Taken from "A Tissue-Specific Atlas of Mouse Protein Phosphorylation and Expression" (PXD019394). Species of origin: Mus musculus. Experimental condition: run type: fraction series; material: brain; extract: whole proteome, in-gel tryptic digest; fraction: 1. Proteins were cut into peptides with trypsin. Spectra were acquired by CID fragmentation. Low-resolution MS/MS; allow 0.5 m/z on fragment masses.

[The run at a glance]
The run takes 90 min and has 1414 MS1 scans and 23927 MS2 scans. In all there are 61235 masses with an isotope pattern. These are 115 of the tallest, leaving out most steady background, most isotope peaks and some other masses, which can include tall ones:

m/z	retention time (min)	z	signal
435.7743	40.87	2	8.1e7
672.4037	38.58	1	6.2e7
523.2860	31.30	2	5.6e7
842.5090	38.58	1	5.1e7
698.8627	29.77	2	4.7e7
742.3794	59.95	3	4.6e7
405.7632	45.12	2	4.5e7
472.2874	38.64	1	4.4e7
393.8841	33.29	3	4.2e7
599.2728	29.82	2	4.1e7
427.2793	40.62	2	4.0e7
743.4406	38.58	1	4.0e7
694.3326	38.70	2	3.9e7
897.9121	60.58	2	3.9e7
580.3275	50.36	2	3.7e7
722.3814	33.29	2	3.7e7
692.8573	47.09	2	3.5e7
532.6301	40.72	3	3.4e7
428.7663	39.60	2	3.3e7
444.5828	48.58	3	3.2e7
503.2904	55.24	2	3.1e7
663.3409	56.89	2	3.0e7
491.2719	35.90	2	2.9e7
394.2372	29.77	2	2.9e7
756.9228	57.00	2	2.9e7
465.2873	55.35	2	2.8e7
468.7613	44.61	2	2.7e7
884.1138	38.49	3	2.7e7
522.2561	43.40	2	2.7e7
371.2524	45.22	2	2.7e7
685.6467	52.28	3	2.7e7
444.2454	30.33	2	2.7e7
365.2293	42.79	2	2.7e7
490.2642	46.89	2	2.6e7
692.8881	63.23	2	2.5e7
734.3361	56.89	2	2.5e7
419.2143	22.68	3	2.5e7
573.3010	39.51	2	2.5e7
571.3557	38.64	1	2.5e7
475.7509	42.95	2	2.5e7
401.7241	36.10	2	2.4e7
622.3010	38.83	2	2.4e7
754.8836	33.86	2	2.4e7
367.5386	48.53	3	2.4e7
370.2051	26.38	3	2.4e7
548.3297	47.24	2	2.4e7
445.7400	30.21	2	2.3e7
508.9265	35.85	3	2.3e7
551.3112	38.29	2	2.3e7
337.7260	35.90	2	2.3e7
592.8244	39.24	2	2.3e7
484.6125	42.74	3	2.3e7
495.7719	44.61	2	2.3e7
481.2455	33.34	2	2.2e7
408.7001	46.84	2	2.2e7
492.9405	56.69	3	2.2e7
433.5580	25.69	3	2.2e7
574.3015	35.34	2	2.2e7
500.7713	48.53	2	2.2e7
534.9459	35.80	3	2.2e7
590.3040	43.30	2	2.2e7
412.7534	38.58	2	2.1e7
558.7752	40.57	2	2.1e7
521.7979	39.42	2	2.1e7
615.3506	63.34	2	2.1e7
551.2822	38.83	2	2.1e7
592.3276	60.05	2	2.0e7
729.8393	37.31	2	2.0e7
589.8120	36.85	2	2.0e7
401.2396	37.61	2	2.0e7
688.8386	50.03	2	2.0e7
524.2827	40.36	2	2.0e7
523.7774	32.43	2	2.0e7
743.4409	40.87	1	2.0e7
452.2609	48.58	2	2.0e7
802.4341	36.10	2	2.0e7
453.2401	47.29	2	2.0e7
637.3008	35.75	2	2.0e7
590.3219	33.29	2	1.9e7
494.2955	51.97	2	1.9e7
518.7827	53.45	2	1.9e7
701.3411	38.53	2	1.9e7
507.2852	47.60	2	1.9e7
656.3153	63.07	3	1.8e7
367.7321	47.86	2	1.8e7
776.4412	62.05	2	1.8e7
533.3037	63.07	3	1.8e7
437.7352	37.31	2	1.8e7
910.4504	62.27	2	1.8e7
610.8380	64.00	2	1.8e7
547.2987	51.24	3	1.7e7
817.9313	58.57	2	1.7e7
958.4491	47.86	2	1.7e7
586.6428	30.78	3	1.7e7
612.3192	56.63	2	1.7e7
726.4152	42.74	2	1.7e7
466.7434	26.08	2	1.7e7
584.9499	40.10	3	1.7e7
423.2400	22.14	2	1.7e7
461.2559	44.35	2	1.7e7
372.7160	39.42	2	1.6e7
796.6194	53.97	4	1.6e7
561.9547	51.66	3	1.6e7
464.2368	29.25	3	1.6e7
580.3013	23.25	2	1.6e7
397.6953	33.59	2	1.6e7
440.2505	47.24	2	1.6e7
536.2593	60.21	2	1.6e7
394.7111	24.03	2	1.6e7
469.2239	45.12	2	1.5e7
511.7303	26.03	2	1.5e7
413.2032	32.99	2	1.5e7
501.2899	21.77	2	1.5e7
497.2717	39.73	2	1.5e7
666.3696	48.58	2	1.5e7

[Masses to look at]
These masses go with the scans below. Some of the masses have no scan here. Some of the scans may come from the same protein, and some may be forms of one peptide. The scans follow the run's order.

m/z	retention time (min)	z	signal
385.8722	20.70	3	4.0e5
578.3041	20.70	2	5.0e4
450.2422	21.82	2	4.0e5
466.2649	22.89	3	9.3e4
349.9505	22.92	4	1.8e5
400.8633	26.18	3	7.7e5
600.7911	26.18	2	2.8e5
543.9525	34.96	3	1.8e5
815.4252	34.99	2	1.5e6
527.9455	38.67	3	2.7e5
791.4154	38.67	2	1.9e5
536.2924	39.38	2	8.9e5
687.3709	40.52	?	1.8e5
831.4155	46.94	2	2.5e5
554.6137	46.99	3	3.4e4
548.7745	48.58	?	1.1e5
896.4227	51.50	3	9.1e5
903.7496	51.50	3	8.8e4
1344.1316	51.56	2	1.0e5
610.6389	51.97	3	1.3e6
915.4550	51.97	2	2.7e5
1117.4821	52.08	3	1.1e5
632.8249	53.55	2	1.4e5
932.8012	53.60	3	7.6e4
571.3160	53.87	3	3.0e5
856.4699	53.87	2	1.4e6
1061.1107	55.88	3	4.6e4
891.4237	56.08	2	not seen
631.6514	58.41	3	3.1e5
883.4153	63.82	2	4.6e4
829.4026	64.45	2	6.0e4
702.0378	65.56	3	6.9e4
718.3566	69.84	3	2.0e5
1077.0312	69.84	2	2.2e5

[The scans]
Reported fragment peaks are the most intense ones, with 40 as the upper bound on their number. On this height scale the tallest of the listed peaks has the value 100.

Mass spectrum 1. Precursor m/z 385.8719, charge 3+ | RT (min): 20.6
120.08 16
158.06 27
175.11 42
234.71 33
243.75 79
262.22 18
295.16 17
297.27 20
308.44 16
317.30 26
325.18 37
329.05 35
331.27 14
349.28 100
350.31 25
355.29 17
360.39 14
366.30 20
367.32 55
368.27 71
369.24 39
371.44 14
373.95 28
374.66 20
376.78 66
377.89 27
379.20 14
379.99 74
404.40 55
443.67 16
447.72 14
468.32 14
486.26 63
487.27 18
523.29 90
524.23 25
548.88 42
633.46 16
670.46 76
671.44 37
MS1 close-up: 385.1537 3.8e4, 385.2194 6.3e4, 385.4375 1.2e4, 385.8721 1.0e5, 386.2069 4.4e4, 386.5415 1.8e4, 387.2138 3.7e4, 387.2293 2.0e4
Putative peptide: RPTPAFHSSR (0.99)
Protein: Microtubule-actin cross-linking factor 1, isoforms 1/2/3/4 (Macf1, Q9QXZ0)
Peaks accounted for:
120.08 16 immonium F
158.06 27 y1-NH3
175.11 42 y1
234.71 33 ?
243.75 79 y4++
262.22 18 y2 or b5++
295.16 17 ?
297.27 20 ?
308.44 16 ?
317.30 26 y5++
325.18 37 ?
329.05 35 ?
331.27 14 y3-H2O
349.28 100 y3
350.31 25 y3 13C
355.29 17 b3
360.39 14 ?
366.30 20 ?
367.32 55 ?
368.27 71 ?
369.24 39 ?
371.44 14 ?
373.95 28 ?
374.66 20 ?
376.78 66 ?
377.89 27 ?
379.20 14 ?
379.99 74 prec-H2O+++
404.40 55 b7++
443.67 16 ?
447.72 14 b8++
468.32 14 y4-H2O
486.26 63 y4
487.27 18 y4 13C
523.29 90 b5
524.23 25 b5 13C
548.88 42 ?
633.46 16 y5
670.46 76 b6
671.44 37 b6 13C

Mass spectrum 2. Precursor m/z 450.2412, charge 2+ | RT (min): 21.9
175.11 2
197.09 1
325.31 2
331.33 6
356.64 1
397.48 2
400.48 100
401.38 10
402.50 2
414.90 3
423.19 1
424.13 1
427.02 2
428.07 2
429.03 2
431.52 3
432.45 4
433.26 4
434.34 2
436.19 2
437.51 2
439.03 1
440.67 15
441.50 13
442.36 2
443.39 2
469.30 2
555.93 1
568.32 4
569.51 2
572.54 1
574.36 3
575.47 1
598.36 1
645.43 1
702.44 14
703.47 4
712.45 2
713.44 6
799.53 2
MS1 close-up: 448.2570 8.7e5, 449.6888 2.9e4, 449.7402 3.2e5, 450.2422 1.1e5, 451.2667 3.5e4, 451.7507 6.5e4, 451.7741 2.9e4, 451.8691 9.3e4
Putative peptide: VPGAQDGVR at M+1 (0.90)
Peaks accounted for:
175.11 2 ?
197.09 1 ?
325.31 2 b4
331.33 6 y3
356.64 1 ?
397.48 2 ?
400.48 100 y8++
401.38 10 ?
402.50 2 ?
414.90 3 ?
423.19 1 ?
424.13 1 ?
427.02 2 ?
428.07 2 ?
429.03 2 ?
431.52 3 ?
432.45 4 ?
433.26 4 ?
434.34 2 ?
436.19 2 ?
437.51 2 ?
439.03 1 ?
440.67 15 prec-H2O++
441.50 13 ?
442.36 2 ?
443.39 2 ?
469.30 2 ?
555.93 1 ?
568.32 4 b6
569.51 2 b6 13C
572.54 1 ?
574.36 3 y5
575.47 1 y5 13C
598.36 1 ?
645.43 1 ?
702.44 14 y7
703.47 4 y7 13C
712.45 2 ?
713.44 6 ?
799.53 2 ?

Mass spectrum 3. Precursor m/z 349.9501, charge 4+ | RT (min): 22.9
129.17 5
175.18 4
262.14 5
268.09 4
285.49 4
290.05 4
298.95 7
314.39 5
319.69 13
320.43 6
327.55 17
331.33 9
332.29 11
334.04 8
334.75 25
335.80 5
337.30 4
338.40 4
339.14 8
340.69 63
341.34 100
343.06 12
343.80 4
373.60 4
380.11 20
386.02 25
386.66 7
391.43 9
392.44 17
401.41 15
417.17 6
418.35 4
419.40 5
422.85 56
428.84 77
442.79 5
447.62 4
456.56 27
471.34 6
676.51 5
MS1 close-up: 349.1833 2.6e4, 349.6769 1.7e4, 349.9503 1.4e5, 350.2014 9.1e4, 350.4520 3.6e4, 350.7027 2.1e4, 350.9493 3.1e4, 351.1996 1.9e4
Putative peptide: LKRPTPAFHSSR (0.98)
Protein: Microtubule-actin cross-linking factor 1, isoforms 1/2/3/4 (Macf1, Q9QXZ0)
Peaks accounted for:
129.17 5 ?
175.18 4 ?
262.14 5 y2
268.09 4 ?
285.49 4 ?
290.05 4 ?
298.95 7 ?
314.39 5 ?
319.69 13 ?
320.43 6 ?
327.55 17 ?
331.33 9 ?
332.29 11 y3-NH3
334.04 8 ?
334.75 25 ?
335.80 5 ?
337.30 4 ?
338.40 4 ?
339.14 8 ?
340.69 63 ?
341.34 100 ?
343.06 12 ?
343.80 4 ?
373.60 4 ?
380.11 20 ?
386.02 25 y10+++
386.66 7 ?
391.43 9 ?
392.44 17 y7-H2O++
401.41 15 y7++
417.17 6 ?
418.35 4 ?
419.40 5 ?
422.85 56 ?
428.84 77 y11+++
442.79 5 ?
447.62 4 ?
456.56 27 b8++
471.34 6 ?
676.51 5 ?

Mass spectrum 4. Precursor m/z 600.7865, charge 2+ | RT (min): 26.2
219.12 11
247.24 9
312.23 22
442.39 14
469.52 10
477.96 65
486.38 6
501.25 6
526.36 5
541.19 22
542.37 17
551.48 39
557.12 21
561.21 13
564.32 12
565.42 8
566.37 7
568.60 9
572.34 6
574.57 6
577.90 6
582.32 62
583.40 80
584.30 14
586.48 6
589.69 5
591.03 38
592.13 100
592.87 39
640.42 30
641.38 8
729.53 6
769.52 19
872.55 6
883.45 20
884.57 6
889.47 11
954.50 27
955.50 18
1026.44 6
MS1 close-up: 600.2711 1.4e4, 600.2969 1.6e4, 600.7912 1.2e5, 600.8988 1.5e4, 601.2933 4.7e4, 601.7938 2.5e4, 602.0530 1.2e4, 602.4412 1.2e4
Putative peptide: VFANEVNDHR (0.90)
Protein: Microtubule-actin cross-linking factor 1, isoforms 1/2/3/4 (Macf1, Q9QXZ0)
Peaks accounted for:
219.12 11 a2
247.24 9 b2
312.23 22 y2
442.39 14 y7++
469.52 10 ?
477.96 65 y8++
486.38 6 ?
501.25 6 ?
526.36 5 ?
541.19 22 y4
542.37 17 ?
551.48 39 y9++
557.12 21 ?
561.21 13 b5
564.32 12 ?
565.42 8 ?
566.37 7 ?
568.60 9 ?
572.34 6 ?
574.57 6 ?
577.90 6 ?
582.32 62 ?
583.40 80 ?
584.30 14 ?
586.48 6 ?
589.69 5 ?
591.03 38 ?
592.13 100 prec-H2O++
592.87 39 ?
640.42 30 y5
641.38 8 y5 13C
729.53 6 ?
769.52 19 y6
872.55 6 b8-NH3
883.45 20 y7
884.57 6 y7 13C
889.47 11 b8
954.50 27 y8
955.50 18 y8 13C
1026.44 6 b9

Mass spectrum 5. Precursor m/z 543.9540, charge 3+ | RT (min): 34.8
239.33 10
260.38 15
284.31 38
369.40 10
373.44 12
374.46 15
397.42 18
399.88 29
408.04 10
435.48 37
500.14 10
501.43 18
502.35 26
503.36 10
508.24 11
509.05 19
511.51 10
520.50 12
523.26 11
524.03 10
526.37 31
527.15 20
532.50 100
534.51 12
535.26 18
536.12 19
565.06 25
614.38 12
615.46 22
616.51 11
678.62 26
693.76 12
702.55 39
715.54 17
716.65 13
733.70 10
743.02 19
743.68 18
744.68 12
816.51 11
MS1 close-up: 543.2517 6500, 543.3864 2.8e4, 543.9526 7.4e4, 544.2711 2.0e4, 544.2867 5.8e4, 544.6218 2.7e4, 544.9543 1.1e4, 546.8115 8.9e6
Putative peptide: LEQDQTTAQLQVQK (0.99)
Protein: Microtubule-actin cross-linking factor 1, isoforms 1/2/3/4 (Macf1, Q9QXZ0)
Peaks accounted for:
239.33 10 ?
260.38 15 ?
284.31 38 ?
369.40 10 ?
373.44 12 ?
374.46 15 y3
397.42 18 ?
399.88 29 ?
408.04 10 y7++
435.48 37 b8-H2O++
500.14 10 ?
501.43 18 ?
502.35 26 y4
503.36 10 y4 13C
508.24 11 ?
509.05 19 y9++
511.51 10 ?
520.50 12 ?
523.26 11 ?
524.03 10 ?
526.37 31 ?
527.15 20 ?
532.50 100 ?
534.51 12 ?
535.26 18 ?
536.12 19 ?
565.06 25 b10++
614.38 12 b5
615.46 22 y5
616.51 11 y5 13C
678.62 26 b12++
693.76 12 ?
702.55 39 ?
715.54 17 b6
716.65 13 ?
733.70 10 b13-H2O++
743.02 19 ?
743.68 18 y6
744.68 12 ?
816.51 11 b7

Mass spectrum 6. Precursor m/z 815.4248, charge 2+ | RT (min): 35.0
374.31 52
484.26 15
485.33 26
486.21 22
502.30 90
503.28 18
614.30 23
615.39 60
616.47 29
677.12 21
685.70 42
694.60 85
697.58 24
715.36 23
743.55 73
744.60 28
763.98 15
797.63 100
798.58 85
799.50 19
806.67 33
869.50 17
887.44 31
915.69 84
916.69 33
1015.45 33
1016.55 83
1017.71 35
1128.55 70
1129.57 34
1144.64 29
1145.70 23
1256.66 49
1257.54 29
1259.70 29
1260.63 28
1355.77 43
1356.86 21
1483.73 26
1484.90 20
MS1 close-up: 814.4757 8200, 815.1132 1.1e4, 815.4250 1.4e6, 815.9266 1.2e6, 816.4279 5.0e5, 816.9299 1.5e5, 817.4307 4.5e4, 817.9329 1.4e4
The same neutral mass as scan 5, in a different charge state and at about the same time. Shared peaks include scan 5's b5, b6, y3, y4, y5 and y6.
Putative peptide: LEQDQTTAQLQVQK (0.99)
Protein: Microtubule-actin cross-linking factor 1, isoforms 1/2/3/4 (Macf1, Q9QXZ0)
Peaks accounted for:
374.31 52 y3
484.26 15 y4-H2O
485.33 26 y4-NH3
486.21 22 b4
502.30 90 y4
503.28 18 y4 13C
614.30 23 b5
615.39 60 y5
616.47 29 y5 13C
677.12 21 ?
685.70 42 ?
694.60 85 y12++
697.58 24 ?
715.36 23 b6
743.55 73 y6
744.60 28 y6 13C
763.98 15 ?
797.63 100 ?
798.58 85 ?
799.50 19 ?
806.67 33 prec-H2O++
869.50 17 b8-H2O
887.44 31 b8
915.69 84 y8
916.69 33 y8 13C
1015.45 33 b9
1016.55 83 y9
1017.71 35 y9 13C
1128.55 70 b10
1129.57 34 b10 13C
1144.64 29 y10
1145.70 23 y10 13C
1256.66 49 b11
1257.54 29 b11 13C
1259.70 29 y11
1260.63 28 y11 13C
1355.77 43 b12
1356.86 21 b12 13C
1483.73 26 b13
1484.90 20 b13 13C

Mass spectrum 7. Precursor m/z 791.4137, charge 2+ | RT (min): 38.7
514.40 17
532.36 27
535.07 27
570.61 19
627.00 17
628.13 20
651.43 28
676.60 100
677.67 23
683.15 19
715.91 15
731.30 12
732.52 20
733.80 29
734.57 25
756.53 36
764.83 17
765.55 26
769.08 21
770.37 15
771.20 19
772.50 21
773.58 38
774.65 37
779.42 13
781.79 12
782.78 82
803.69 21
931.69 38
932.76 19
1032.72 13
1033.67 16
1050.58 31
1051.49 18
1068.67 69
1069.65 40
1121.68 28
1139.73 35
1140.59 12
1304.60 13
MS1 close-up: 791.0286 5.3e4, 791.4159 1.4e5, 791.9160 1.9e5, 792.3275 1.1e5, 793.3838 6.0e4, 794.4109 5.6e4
Putative peptide: N[Deamidated]DVLAHQATVATVNK (0.90)
Protein: Microtubule-actin cross-linking factor 1, isoforms 1/2/3/4 (Macf1, Q9QXZ0)
Peaks accounted for:
514.40 17 b5
532.36 27 y5
535.07 27 y10++
570.61 19 y11++
627.00 17 y12++
628.13 20 ?
651.43 28 b6
676.60 100 y13++
677.67 23 ?
683.15 19 ?
715.91 15 ?
731.30 12 ?
732.52 20 y7
733.80 29 ?
734.57 25 ?
756.53 36 ?
764.83 17 ?
765.55 26 ?
769.08 21 ?
770.37 15 ?
771.20 19 ?
772.50 21 ?
773.58 38 ?
774.65 37 ?
779.42 13 b7
781.79 12 ?
782.78 82 prec-H2O++
803.69 21 y8
931.69 38 y9
932.76 19 y9 13C
1032.72 13 ?
1033.67 16 b10-NH3
1050.58 31 b10
1051.49 18 b10 13C
1068.67 69 y10
1069.65 40 y10 13C
1121.68 28 b11
1139.73 35 y11
1140.59 12 y11 13C
1304.60 13 ?

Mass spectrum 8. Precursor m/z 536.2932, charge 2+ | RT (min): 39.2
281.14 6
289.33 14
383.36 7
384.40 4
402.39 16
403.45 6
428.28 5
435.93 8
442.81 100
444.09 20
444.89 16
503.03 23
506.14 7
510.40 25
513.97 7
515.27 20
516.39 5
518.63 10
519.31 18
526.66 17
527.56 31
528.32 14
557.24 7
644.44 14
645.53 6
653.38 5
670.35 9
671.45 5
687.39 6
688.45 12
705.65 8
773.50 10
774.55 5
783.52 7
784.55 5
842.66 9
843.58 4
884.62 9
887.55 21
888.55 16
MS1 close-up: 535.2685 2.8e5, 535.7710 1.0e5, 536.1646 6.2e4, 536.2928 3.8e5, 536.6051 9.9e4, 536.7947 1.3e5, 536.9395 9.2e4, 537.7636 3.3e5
Putative peptide: ALNEEIINR (0.99)
Protein: Microtubule-actin cross-linking factor 1, isoforms 1/2/3/4 (Macf1, Q9QXZ0)
Peaks accounted for:
281.14 6 b3-H2O
289.33 14 y2
383.36 7 ?
384.40 4 ?
402.39 16 y3
403.45 6 y3 13C
428.28 5 b4
435.93 8 ?
442.81 100 ?
444.09 20 ?
444.89 16 ?
503.03 23 ?
506.14 7 ?
510.40 25 ?
513.97 7 ?
515.27 20 y4
516.39 5 y4 13C
518.63 10 ?
519.31 18 ?
526.66 17 ?
527.56 31 prec-H2O++
528.32 14 ?
557.24 7 b5
644.44 14 y5
645.53 6 y5 13C
653.38 5 b6-NH3
670.35 9 b6
671.45 5 b6 13C
687.39 6 ?
688.45 12 ?
705.65 8 ?
773.50 10 y6
774.55 5 y6 13C
783.52 7 b7
784.55 5 ?
842.66 9 ?
843.58 4 ?
884.62 9 ?
887.55 21 y7
888.55 16 ?

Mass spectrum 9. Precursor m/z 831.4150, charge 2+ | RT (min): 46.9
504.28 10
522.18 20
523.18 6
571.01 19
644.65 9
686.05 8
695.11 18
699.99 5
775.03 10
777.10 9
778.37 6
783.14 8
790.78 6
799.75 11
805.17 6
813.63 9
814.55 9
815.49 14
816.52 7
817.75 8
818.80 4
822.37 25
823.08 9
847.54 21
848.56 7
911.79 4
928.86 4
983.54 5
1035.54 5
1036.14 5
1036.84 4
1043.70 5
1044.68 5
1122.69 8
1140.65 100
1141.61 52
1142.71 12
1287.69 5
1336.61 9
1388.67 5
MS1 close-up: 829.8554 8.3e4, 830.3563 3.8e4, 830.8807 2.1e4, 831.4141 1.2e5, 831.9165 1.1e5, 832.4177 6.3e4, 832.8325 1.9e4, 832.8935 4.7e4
Putative peptide: LC[Carbamidomethyl]TM[Oxidation]PPVGTDLNTVK (0.99)
Protein: Microtubule-actin cross-linking factor 1, isoforms 1/2/3/4 (Macf1, Q9QXZ0)
Peaks accounted for:
504.28 10 b4-H2O
522.18 20 b4
523.18 6 b4 13C
571.01 19 y11++
644.65 9 y12++
686.05 8 y13-H2O++
695.11 18 y13++
699.99 5 ?
775.03 10 y14++
777.10 9 ?
778.37 6 ?
783.14 8 ?
790.78 6 ?
799.75 11 ?
805.17 6 ?
813.63 9 ?
814.55 9 ?
815.49 14 b7
816.52 7 b7 13C
817.75 8 ?
818.80 4 ?
822.37 25 prec-H2O++
823.08 9 ?
847.54 21 y8
848.56 7 y8 13C
911.79 4 ?
928.86 4 ?
983.54 5 ?
1035.54 5 ?
1036.14 5 ?
1036.84 4 ?
1043.70 5 y10
1044.68 5 ?
1122.69 8 y11-H2O
1140.65 100 y11
1141.61 52 y11 13C
1142.71 12 ?
1287.69 5 ?
1336.61 9 ?
1388.67 5 ?

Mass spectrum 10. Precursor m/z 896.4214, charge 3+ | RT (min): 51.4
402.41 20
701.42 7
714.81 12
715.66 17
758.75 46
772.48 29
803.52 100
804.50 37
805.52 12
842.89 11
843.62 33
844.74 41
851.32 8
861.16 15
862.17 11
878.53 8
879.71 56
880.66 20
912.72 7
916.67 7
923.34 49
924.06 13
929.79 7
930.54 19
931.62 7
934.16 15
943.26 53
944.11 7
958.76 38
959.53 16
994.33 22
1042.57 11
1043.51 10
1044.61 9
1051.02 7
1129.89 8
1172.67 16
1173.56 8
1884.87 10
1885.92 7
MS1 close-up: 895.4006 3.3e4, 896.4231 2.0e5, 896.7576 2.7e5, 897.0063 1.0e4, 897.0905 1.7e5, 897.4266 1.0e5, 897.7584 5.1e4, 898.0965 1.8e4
Putative peptide: EAEEELAASGGQSPTGEQIPQFQQR (0.99)
Protein: Microtubule-actin cross-linking factor 1, isoforms 1/2/3/4 (Macf1, Q9QXZ0)
Peaks accounted for:
402.41 20 y6++
701.42 7 b6
714.81 12 y12++
715.66 17 ?
758.75 46 y13++
772.48 29 b7
803.52 100 y6
804.50 37 y6 13C
805.52 12 ?
842.89 11 ?
843.62 33 b8
844.74 41 ?
851.32 8 y15++
861.16 15 ?
862.17 11 ?
878.53 8 ?
879.71 56 y16++
880.66 20 ?
912.72 7 ?
916.67 7 y7
923.34 49 y17++
924.06 13 ?
929.79 7 ?
930.54 19 b9
931.62 7 b9 13C
934.16 15 b19-H2O++
943.26 53 b19++
944.11 7 ?
958.76 38 y18++
959.53 16 ?
994.33 22 y19++
1042.57 11 ?
1043.51 10 ?
1044.61 9 ?
1051.02 7 y20++
1129.89 8 ?
1172.67 16 b12
1173.56 8 b12 13C
1884.87 10 b19
1885.92 7 b19 13C

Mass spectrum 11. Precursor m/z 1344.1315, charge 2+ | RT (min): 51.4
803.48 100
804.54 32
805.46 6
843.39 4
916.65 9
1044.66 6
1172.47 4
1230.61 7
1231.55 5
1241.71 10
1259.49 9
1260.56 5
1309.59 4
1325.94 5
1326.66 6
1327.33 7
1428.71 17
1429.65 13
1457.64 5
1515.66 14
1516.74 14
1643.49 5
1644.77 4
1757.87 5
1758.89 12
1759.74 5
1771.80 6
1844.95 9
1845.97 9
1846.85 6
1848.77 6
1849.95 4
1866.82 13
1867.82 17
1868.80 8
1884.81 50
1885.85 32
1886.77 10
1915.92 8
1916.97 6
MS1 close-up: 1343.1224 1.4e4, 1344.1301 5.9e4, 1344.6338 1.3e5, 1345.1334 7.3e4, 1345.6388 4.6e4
Same neutral mass as scan 10, in a different charge state and at about the same time. The peaks in common include scan 10's b8, b12, b19, y6 and y7.
Putative peptide: EAEEELAASGGQSPTGEQIPQFQQR (0.90)
Protein: Microtubule-actin cross-linking factor 1, isoforms 1/2/3/4 (Macf1, Q9QXZ0)
Peaks accounted for:
803.48 100 y6
804.54 32 y6 13C
805.46 6 ?
843.39 4 b8
916.65 9 y7
1044.66 6 y8
1172.47 4 b12
1230.61 7 y10
1231.55 5 ?
1241.71 10 b13-H2O
1259.49 9 b13
1260.56 5 b13 13C
1309.59 4 ?
1325.94 5 ?
1326.66 6 ?
1327.33 7 ?
1428.71 17 y12
1429.65 13 y12 13C
1457.64 5 b15
1515.66 14 y13
1516.74 14 y13 13C
1643.49 5 ?
1644.77 4 ?
1757.87 5 y16
1758.89 12 ?
1759.74 5 ?
1771.80 6 b18
1844.95 9 y17
1845.97 9 y17 13C
1846.85 6 ?
1848.77 6 ?
1849.95 4 ?
1866.82 13 b19-H2O
1867.82 17 b19-NH3
1868.80 8 b19-NH3 13C
1884.81 50 b19
1885.85 32 b19 13C
1886.77 10 ?
1915.92 8 y18
1916.97 6 y18 13C

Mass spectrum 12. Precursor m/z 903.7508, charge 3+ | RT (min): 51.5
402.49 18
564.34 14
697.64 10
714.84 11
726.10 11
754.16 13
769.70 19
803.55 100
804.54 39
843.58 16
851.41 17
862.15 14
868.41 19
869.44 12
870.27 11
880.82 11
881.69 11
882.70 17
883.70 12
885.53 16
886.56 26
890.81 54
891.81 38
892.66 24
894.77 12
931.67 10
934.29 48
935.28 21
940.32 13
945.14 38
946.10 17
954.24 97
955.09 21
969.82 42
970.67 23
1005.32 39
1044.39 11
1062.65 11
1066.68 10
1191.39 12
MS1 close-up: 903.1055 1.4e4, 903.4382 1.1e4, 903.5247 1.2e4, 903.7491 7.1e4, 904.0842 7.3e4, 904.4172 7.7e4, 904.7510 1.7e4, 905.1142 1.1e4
Putative peptide: EAEEELAASGGQSPTGEQIPQFQQR plus a sodium ion in place of a proton (+21.982 Da), site not determined (0.40)
Protein: Microtubule-actin cross-linking factor 1, isoforms 1/2/3/4 (Macf1, Q9QXZ0), if the peptide is right
Peaks accounted for:
402.49 18 y6++
564.34 14 ?
697.64 10 ?
714.84 11 ?
726.10 11 y12++
754.16 13 ?
769.70 19 y13++
803.55 100 y6
804.54 39 y6 13C
843.58 16 ?
851.41 17 ?
862.15 14 y15++
868.41 19 ?
869.44 12 ?
870.27 11 ?
880.82 11 ?
881.69 11 ?
882.70 17 ?
883.70 12 ?
885.53 16 ?
886.56 26 ?
890.81 54 y16++
891.81 38 ?
892.66 24 ?
894.77 12 ?
931.67 10 ?
934.29 48 y17++
935.28 21 ?
940.32 13 ?
945.14 38 b19-H2O++
946.10 17 ?
954.24 97 b19++
955.09 21 ?
969.82 42 y18++
970.67 23 ?
1005.32 39 y19++
1044.39 11 b11 or y8
1062.65 11 ?
1066.68 10 b21++
1191.39 12 ?

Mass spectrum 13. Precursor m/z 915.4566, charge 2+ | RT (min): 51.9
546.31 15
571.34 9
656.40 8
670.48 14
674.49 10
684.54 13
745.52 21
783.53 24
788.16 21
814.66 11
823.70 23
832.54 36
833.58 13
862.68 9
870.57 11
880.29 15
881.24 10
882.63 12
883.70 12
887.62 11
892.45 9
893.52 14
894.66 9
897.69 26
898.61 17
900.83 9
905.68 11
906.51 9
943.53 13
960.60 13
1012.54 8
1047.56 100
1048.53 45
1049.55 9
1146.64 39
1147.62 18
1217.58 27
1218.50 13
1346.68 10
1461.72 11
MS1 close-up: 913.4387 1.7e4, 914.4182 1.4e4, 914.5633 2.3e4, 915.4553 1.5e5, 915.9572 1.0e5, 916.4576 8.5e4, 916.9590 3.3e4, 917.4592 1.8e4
Putative peptide: ALALDEAVSQSAQFHDK (0.99)
Protein: Microtubule-actin cross-linking factor 1, isoforms 1/2/3/4 (Macf1, Q9QXZ0)
Peaks accounted for:
546.31 15 y4
571.34 9 ?
656.40 8 y5-H2O or a7
670.48 14 ?
674.49 10 y5
684.54 13 b7
745.52 21 y6
783.53 24 b8
788.16 21 y14++
814.66 11 ?
823.70 23 y15++
832.54 36 y7
833.58 13 y7 13C
862.68 9 ?
870.57 11 b9
880.29 15 y16++
881.24 10 ?
882.63 12 ?
883.70 12 ?
887.62 11 ?
892.45 9 ?
893.52 14 ?
894.66 9 ?
897.69 26 ?
898.61 17 ?
900.83 9 ?
905.68 11 ?
906.51 9 ?
943.53 13 y8-NH3
960.60 13 y8
1012.54 8 ?
1047.56 100 y9
1048.53 45 y9 13C
1049.55 9 ?
1146.64 39 y10
1147.62 18 y10 13C
1217.58 27 y11
1218.50 13 y11 13C
1346.68 10 y12
1461.72 11 y13

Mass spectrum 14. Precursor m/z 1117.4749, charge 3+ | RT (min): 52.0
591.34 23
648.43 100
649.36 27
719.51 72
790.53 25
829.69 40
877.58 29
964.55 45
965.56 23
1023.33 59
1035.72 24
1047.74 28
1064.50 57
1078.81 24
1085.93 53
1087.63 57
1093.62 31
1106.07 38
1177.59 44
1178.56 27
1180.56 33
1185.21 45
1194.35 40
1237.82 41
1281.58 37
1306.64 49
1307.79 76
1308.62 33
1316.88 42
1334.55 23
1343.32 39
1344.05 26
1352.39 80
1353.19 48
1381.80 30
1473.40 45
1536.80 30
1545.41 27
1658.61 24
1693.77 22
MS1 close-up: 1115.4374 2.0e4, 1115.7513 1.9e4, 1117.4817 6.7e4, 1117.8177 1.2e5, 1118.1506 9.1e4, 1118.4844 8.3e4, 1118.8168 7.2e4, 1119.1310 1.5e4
Putative peptide: RGSDASDFDLLETQSAC[Propionamide]SDTSESSAAGGQGSSR (0.35)
Protein: Microtubule-actin cross-linking factor 1, isoforms 1/2/3/4 (Macf1, Q9QXZ0), if the peptide is right
Peaks accounted for:
591.34 23 y6
648.43 100 y7
649.36 27 y7 13C
719.51 72 y8
790.53 25 y9
829.69 40 y17++
877.58 29 y10
964.55 45 y11
965.56 23 y11 13C
1023.33 59 y21++
1035.72 24 b19++
1047.74 28 ?
1064.50 57 b10
1078.81 24 y22-H2O++ or y22-NH3++
1085.93 53 b20++
1087.63 57 y22++
1093.62 31 y12
1106.07 38 ?
1177.59 44 b11
1178.56 27 b11 13C
1180.56 33 y13
1185.21 45 b22-H2O++
1194.35 40 b22++
1237.82 41 b23++
1281.58 37 y14
1306.64 49 b12
1307.79 76 b25-H2O++
1308.62 33 ?
1316.88 42 b25++
1334.55 23 ?
1343.32 39 b26-H2O++
1344.05 26 ?
1352.39 80 b26++
1353.19 48 ?
1381.80 30 ?
1473.40 45 b29++
1536.80 30 ?
1545.41 27 b31++
1658.61 24 ?
1693.77 22 b16

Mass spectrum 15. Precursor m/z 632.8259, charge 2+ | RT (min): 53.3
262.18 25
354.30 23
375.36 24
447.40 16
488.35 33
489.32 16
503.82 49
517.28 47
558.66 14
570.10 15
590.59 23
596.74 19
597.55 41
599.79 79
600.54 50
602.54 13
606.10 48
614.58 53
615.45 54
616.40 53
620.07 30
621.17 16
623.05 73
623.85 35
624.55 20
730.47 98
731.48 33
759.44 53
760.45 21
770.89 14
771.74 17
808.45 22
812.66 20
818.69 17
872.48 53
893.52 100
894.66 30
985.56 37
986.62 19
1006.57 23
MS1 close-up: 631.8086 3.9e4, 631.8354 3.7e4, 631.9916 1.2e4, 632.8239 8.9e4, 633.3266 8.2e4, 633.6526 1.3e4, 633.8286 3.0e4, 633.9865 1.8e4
Putative peptide: EEIYNQLLDK (0.99)
Protein: Microtubule-actin cross-linking factor 1, isoforms 1/2/3/4 (Macf1, Q9QXZ0)
Peaks accounted for:
262.18 25 y2
354.30 23 b3-H2O
375.36 24 y3
447.40 16 y7++
488.35 33 y4
489.32 16 ?
503.82 49 y8++
517.28 47 b4-H2O
558.66 14 ?
570.10 15 ?
590.59 23 ?
596.74 19 ?
597.55 41 ?
599.79 79 ?
600.54 50 ?
602.54 13 ?
606.10 48 ?
614.58 53 ?
615.45 54 ?
616.40 53 y5
620.07 30 ?
621.17 16 ?
623.05 73 ?
623.85 35 ?
624.55 20 ?
730.47 98 y6
731.48 33 y6 13C
759.44 53 ?
760.45 21 ?
770.89 14 ?
771.74 17 ?
808.45 22 ?
812.66 20 ?
818.69 17 ?
872.48 53 b7-H2O
893.52 100 y7
894.66 30 y7 13C
985.56 37 b8-H2O
986.62 19 b8-H2O 13C
1006.57 23 y8

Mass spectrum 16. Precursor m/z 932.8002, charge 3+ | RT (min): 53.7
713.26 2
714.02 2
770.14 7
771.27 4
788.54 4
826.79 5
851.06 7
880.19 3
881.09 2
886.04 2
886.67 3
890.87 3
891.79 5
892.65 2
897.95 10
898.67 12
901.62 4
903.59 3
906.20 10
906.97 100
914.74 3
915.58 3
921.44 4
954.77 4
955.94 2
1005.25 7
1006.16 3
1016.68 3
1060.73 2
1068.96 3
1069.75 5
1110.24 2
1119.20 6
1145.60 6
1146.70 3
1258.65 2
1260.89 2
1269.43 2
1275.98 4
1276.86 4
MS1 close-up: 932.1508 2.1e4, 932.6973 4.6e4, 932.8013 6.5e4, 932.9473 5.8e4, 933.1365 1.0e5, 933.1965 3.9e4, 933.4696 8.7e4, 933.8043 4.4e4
Putative peptide: VFANEVNDHRDQIIELDQTGNQLK (0.99)
Protein: Microtubule-actin cross-linking factor 1, isoforms 1/2/3/4 (Macf1, Q9QXZ0)
Peaks accounted for:
713.26 2 ?
714.02 2 ?
770.14 7 b13++
771.27 4 ?
788.54 4 y7
826.79 5 ?
851.06 7 ?
880.19 3 ?
881.09 2 ?
886.04 2 y15++
886.67 3 ?
890.87 3 ?
891.79 5 ?
892.65 2 ?
897.95 10 ?
898.67 12 ?
901.62 4 ?
903.59 3 y8
906.20 10 ?
906.97 100 ?
914.74 3 ?
915.58 3 ?
921.44 4 ?
954.77 4 y16++
955.94 2 ?
1005.25 7 b17++
1006.16 3 ?
1016.68 3 y9
1060.73 2 ?
1068.96 3 ?
1069.75 5 ?
1110.24 2 ?
1119.20 6 ?
1145.60 6 y10
1146.70 3 y10 13C
1258.65 2 y11
1260.89 2 ?
1269.43 2 ?
1275.98 4 y22++
1276.86 4 ?

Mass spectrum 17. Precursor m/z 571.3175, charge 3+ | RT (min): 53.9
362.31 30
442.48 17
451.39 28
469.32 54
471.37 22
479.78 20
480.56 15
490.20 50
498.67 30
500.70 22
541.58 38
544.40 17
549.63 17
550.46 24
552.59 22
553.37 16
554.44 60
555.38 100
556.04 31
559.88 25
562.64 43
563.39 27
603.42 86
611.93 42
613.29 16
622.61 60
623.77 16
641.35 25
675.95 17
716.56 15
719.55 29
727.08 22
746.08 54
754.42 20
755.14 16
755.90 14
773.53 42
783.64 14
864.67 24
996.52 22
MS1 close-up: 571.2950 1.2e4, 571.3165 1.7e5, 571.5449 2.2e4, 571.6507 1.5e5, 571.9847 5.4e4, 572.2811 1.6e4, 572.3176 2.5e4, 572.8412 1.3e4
Putative peptide: LQQVN[Deamidated]GLGQGLIQSAGK (0.95)
Protein: Microtubule-actin cross-linking factor 1, isoforms 1/2/3/4 (Macf1, Q9QXZ0)
Peaks accounted for:
362.31 30 y4
442.48 17 y9-H2O++
451.39 28 y9++ or b4-H2O
469.32 54 b4
471.37 22 ?
479.78 20 y10++
480.56 15 ?
490.20 50 y5
498.67 30 b10++
500.70 22 ?
541.58 38 ?
544.40 17 ?
549.63 17 ?
550.46 24 ?
552.59 22 ?
553.37 16 ?
554.44 60 ?
555.38 100 b11++
556.04 31 ?
559.88 25 ?
562.64 43 ?
563.39 27 ?
603.42 86 y6
611.93 42 b12++
613.29 16 ?
622.61 60 y13++
623.77 16 ?
641.35 25 b6
675.95 17 b13++
716.56 15 y7
719.55 29 b14++
727.08 22 y15-H2O++
746.08 54 b15-H2O++
754.42 20 b7
755.14 16 b15++
755.90 14 ?
773.53 42 y8
783.64 14 b16++
864.67 24 ?
996.52 22 b10

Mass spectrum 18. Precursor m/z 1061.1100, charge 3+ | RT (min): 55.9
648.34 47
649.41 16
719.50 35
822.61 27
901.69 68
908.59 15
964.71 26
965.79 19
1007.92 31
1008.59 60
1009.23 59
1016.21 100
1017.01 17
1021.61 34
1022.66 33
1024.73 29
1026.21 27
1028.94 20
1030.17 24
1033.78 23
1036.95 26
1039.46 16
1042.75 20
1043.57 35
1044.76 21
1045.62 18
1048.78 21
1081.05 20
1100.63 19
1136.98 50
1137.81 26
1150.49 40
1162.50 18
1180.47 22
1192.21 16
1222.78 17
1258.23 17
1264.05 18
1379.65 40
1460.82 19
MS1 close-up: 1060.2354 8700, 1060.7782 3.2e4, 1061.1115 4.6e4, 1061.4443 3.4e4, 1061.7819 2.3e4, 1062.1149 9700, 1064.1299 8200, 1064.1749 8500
Putative peptide: GSDASDFDLLETQSAC[Carbamidomethyl]SDTSESSAAGGQGSSR at M+1 (0.90)
Protein: Microtubule-actin cross-linking factor 1, isoforms 1/2/3/4 (Macf1, Q9QXZ0)
Peaks accounted for:
648.34 47 y7
649.41 16 y7 13C
719.50 35 y8
822.61 27 y17++
901.69 68 y19++
908.59 15 b9
964.71 26 ?
965.79 19 ?
1007.92 31 ?
1008.59 60 ?
1009.23 59 ?
1016.21 100 y21++
1017.01 17 ?
1021.61 34 b10
1022.66 33 ?
1024.73 29 ?
1026.21 27 ?
1028.94 20 ?
1030.17 24 ?
1033.78 23 ?
1036.95 26 ?
1039.46 16 ?
1042.75 20 ?
1043.57 35 ?
1044.76 21 ?
1045.62 18 ?
1048.78 21 ?
1081.05 20 ?
1100.63 19 ?
1136.98 50 y23++
1137.81 26 ?
1150.49 40 b11
1162.50 18 y13-H2O
1180.47 22 y13
1192.21 16 ?
1222.78 17 b24-H2O++
1258.23 17 b25-H2O++
1264.05 18 ?
1379.65 40 b13
1460.82 19 ?

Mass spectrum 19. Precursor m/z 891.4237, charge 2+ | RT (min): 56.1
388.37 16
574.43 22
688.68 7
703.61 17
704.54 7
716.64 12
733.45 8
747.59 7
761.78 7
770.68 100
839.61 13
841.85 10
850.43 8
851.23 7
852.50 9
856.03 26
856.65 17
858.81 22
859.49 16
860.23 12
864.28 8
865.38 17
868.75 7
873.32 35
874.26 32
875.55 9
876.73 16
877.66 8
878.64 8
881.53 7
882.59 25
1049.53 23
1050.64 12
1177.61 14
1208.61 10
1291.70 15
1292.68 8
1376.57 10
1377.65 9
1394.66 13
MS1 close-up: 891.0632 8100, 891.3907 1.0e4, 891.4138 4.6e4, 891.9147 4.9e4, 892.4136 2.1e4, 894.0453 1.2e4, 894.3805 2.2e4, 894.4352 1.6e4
Putative peptide: LETM[Oxidation]NQC[Carbamidomethyl]WESVLQK (0.90)
Protein: Microtubule-actin cross-linking factor 1, isoforms 1/2/3/4 (Macf1, Q9QXZ0)
Peaks accounted for:
388.37 16 y3
574.43 22 y5
688.68 7 ?
703.61 17 y6
704.54 7 y6 13C
716.64 12 ?
733.45 8 b6
747.59 7 ?
761.78 7 ?
770.68 100 y12++
839.61 13 ?
841.85 10 ?
850.43 8 ?
851.23 7 ?
852.50 9 ?
856.03 26 ?
856.65 17 ?
858.81 22 ?
859.49 16 ?
860.23 12 ?
864.28 8 ?
865.38 17 ?
868.75 7 ?
873.32 35 ?
874.26 32 ?
875.55 9 ?
876.73 16 ?
877.66 8 ?
878.64 8 ?
881.53 7 ?
882.59 25 prec-H2O++
1049.53 23 y8
1050.64 12 y8 13C
1177.61 14 y9
1208.61 10 b9
1291.70 15 y10
1292.68 8 y10 13C
1376.57 10 b11-H2O
1377.65 9 ?
1394.66 13 b11

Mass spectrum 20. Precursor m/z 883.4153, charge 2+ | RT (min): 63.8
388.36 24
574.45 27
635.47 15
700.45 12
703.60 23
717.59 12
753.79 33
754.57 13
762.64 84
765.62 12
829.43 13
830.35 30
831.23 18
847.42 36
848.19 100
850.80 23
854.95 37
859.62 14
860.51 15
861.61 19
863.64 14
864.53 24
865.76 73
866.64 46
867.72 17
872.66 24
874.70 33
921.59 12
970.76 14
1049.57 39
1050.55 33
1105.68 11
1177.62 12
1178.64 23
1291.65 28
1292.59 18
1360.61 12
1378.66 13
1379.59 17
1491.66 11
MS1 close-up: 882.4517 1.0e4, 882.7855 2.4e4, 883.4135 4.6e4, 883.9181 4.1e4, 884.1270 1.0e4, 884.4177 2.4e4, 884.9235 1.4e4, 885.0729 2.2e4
Against scan 19, this peptide measures about 16.02 Da lighter. The peaks in common include scan 19's y3, y5, y6, y8, y9 and y10. Moved by the same mass, divided by the ion's charge: that scan's b6 to 717.59, b11 to 1378.66, y12++ to 762.64.
Putative peptide: LETMNQC[Carbamidomethyl]WESVLQK (0.99)
Protein: Microtubule-actin cross-linking factor 1, isoforms 1/2/3/4 (Macf1, Q9QXZ0)
Peaks accounted for:
388.36 24 y3
574.45 27 y5
635.47 15 ?
700.45 12 b6-NH3
703.60 23 y6
717.59 12 b6
753.79 33 ?
754.57 13 ?
762.64 84 y12++
765.62 12 ?
829.43 13 ?
830.35 30 ?
831.23 18 ?
847.42 36 ?
848.19 100 ?
850.80 23 ?
854.95 37 ?
859.62 14 ?
860.51 15 ?
861.61 19 ?
863.64 14 ?
864.53 24 ?
865.76 73 ?
866.64 46 ?
867.72 17 ?
872.66 24 ?
874.70 33 prec-H2O++
921.59 12 ?
970.76 14 ?
1049.57 39 y8
1050.55 33 y8 13C
1105.68 11 ?
1177.62 12 y9
1178.64 23 ?
1291.65 28 y10
1292.59 18 y10 13C
1360.61 12 b11-H2O
1378.66 13 b11
1379.59 17 ?
1491.66 11 b12

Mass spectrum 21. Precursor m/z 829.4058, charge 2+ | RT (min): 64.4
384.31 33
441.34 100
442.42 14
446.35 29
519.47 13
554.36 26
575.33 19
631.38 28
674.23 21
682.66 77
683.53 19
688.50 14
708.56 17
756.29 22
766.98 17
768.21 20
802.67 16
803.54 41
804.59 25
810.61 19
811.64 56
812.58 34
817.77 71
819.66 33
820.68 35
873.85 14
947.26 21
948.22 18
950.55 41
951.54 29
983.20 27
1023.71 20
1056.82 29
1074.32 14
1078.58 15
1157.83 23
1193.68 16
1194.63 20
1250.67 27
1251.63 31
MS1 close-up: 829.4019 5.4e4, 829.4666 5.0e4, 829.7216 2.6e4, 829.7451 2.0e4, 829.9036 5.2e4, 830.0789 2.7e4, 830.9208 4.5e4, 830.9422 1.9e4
Putative peptide: FFLGN[Deamidated]QFGDSQQLR (0.95)
Protein: Microtubule-actin cross-linking factor 1, isoforms 1/2/3/4 (Macf1, Q9QXZ0) (or a close relative)
Peaks accounted for:
384.31 33 ?
441.34 100 ?
442.42 14 ?
446.35 29 ?
519.47 13 ?
554.36 26 ?
575.33 19 ?
631.38 28 y5
674.23 21 ?
682.66 77 y12++
683.53 19 ?
688.50 14 ?
708.56 17 b6
756.29 22 ?
766.98 17 ?
768.21 20 ?
802.67 16 ?
803.54 41 y7
804.59 25 y7 13C
810.61 19 ?
811.64 56 ?
812.58 34 ?
817.77 71 ?
819.66 33 ?
820.68 35 prec-H2O++
873.85 14 ?
947.26 21 ?
948.22 18 ?
950.55 41 y8
951.54 29 y8 13C
983.20 27 ?
1023.71 20 ?
1056.82 29 ?
1074.32 14 ?
1078.58 15 y9
1157.83 23 ?
1193.68 16 y10
1194.63 20 ?
1250.67 27 y11
1251.63 31 ?

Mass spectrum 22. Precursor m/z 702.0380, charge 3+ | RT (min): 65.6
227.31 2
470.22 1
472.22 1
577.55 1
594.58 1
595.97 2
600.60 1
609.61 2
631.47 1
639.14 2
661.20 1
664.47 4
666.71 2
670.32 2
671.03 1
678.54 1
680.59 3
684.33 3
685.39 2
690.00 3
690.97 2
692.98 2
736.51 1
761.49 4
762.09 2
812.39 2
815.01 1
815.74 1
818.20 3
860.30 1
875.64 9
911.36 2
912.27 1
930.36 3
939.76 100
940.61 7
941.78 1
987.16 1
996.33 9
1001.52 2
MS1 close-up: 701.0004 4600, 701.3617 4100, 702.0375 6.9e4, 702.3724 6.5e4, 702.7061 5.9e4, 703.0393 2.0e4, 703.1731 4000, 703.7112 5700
Putative peptide: ILGADLIFAC[Propionamide]GETEKPEVK (0.70)
Protein: Microtubule-actin cross-linking factor 1, isoforms 1/2/3/4 (Macf1, Q9QXZ0), if the peptide is right
Peaks accounted for:
227.31 2 ?
470.22 1 ?
472.22 1 ?
577.55 1 ?
594.58 1 ?
595.97 2 y10++
600.60 1 ?
609.61 2 ?
631.47 1 ?
639.14 2 ?
661.20 1 ?
664.47 4 y18+++
666.71 2 ?
670.32 2 ?
671.03 1 ?
678.54 1 ?
680.59 3 ?
684.33 3 ?
685.39 2 ?
690.00 3 ?
690.97 2 ?
692.98 2 ?
736.51 1 ?
761.49 4 y13++
762.09 2 ?
812.39 2 ?
815.01 1 ?
815.74 1 ?
818.20 3 y14++
860.30 1 ?
875.64 9 y15++
911.36 2 ?
912.27 1 ?
930.36 3 ?
939.76 100 y17++
940.61 7 ?
941.78 1 ?
987.16 1 ?
996.33 9 y18++
1001.52 2 ?

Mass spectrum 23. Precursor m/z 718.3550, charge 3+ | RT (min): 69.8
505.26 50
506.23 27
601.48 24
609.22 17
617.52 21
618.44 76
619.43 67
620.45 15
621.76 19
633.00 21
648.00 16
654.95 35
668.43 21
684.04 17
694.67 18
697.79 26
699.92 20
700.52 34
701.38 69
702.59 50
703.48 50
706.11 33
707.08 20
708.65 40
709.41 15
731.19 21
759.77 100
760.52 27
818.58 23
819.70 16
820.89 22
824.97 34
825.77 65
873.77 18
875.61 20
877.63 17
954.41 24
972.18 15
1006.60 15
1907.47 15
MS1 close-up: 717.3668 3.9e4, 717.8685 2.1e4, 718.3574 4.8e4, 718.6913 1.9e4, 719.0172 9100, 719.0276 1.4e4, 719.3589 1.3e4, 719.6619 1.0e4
Putative peptide: TEC[Carbamidomethyl]LIQQYEAVSLLNSER (0.90)
Protein: Microtubule-actin cross-linking factor 1, isoforms 1/2/3/4 (Macf1, Q9QXZ0)
Peaks accounted for:
505.26 50 y4
506.23 27 ?
601.48 24 y5-NH3
609.22 17 ?
617.52 21 b5
618.44 76 y5
619.43 67 ?
620.45 15 ?
621.76 19 ?
633.00 21 ?
648.00 16 ?
654.95 35 ?
668.43 21 b11++
684.04 17 ?
694.67 18 ?
697.79 26 ?
699.92 20 ?
700.52 34 ?
701.38 69 ?
702.59 50 ?
703.48 50 ?
706.11 33 ?
707.08 20 ?
708.65 40 ?
709.41 15 ?
731.19 21 ?
759.77 100 b13-H2O++
760.52 27 ?
818.58 23 y7
819.70 16 y7 13C
820.89 22 ?
824.97 34 b14++
825.77 65 y14++
873.77 18 ?
875.61 20 ?
877.63 17 ?
954.41 24 ?
972.18 15 ?
1006.60 15 ?
1907.47 15 ?

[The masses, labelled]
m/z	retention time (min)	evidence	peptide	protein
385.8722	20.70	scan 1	RPTPAFHSSR	Macf1
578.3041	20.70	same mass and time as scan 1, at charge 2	RPTPAFHSSR	Macf1
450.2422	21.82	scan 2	VPGAQDGVR at M+1	-
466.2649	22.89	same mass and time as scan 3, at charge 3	LKRPTPAFHSSR	Macf1
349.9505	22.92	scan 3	LKRPTPAFHSSR	Macf1
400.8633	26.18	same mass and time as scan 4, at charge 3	VFANEVNDHR	Macf1
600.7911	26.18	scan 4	VFANEVNDHR	Macf1
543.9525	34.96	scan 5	LEQDQTTAQLQVQK	Macf1
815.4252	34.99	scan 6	LEQDQTTAQLQVQK	Macf1
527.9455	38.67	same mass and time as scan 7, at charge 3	N[Deamidated]DVLAHQATVATVNK	Macf1
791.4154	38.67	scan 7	N[Deamidated]DVLAHQATVATVNK	Macf1
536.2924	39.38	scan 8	ALNEEIINR	Macf1
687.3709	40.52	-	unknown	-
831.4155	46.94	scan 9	LC[Carbamidomethyl]TM[Oxidation]PPVGTDLNTVK	Macf1
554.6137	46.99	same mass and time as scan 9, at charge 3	LC[Carbamidomethyl]TM[Oxidation]PPVGTDLNTVK	Macf1
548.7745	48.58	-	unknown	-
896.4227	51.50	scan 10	EAEEELAASGGQSPTGEQIPQFQQR	Macf1
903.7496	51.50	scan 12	EAEEELAASGGQSPTGEQIPQFQQR and a sodium ion in place of a proton (+21.982 Da), position not fixed by the fragments (only a guess)	Macf1, if the peptide is right
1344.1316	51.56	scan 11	EAEEELAASGGQSPTGEQIPQFQQR	Macf1
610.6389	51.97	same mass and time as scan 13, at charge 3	ALALDEAVSQSAQFHDK	Macf1
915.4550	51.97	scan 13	ALALDEAVSQSAQFHDK	Macf1
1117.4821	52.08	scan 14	RGSDASDFDLLETQSAC[Propionamide]SDTSESSAAGGQGSSR (only a guess)	Macf1, if the peptide is right
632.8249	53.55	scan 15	EEIYNQLLDK	Macf1
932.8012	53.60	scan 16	VFANEVNDHRDQIIELDQTGNQLK	Macf1
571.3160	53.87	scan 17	LQQVN[Deamidated]GLGQGLIQSAGK	Macf1
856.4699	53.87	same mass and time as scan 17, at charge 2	LQQVN[Deamidated]GLGQGLIQSAGK	Macf1
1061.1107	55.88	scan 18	GSDASDFDLLETQSAC[Carbamidomethyl]SDTSESSAAGGQGSSR at M+1	Macf1
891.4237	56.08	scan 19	LETM[Oxidation]NQC[Carbamidomethyl]WESVLQK	Macf1
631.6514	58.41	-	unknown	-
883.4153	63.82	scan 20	LETMNQC[Carbamidomethyl]WESVLQK	Macf1
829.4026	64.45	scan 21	FFLGN[Deamidated]QFGDSQQLR	Macf1 (or a close relative)
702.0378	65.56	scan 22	ILGADLIFAC[Propionamide]GETEKPEVK (uncertain)	Macf1, if the peptide is right
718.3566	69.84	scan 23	TEC[Carbamidomethyl]LIQQYEAVSLLNSER	Macf1
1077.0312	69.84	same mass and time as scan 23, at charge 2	TEC[Carbamidomethyl]LIQQYEAVSLLNSER	Macf1

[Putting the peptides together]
- Scans 1, 3, 4, 5, 6, 7, 8, 9, 10, 11, 13, 15, 16, 17, 18, 19, 20, 21 and 23: 16 peptides of Microtubule-actin cross-linking factor 1, isoforms 1/2/3/4 (Macf1, Q9QXZ0). These scans cover residues 5250-5266, 5457-5465, 5539-5563, 5661-5674, 5713-5730, 5839-5855, 6092-6106, 6227-6241, 6262-6275, 6342-6351, 6443-6466, 7111-7124, 7235-7246 and 7295-7326 of its 7354 residues. 1 of the peptides could also come from a close relative. Scans 12, 14 and 22 may belong here too.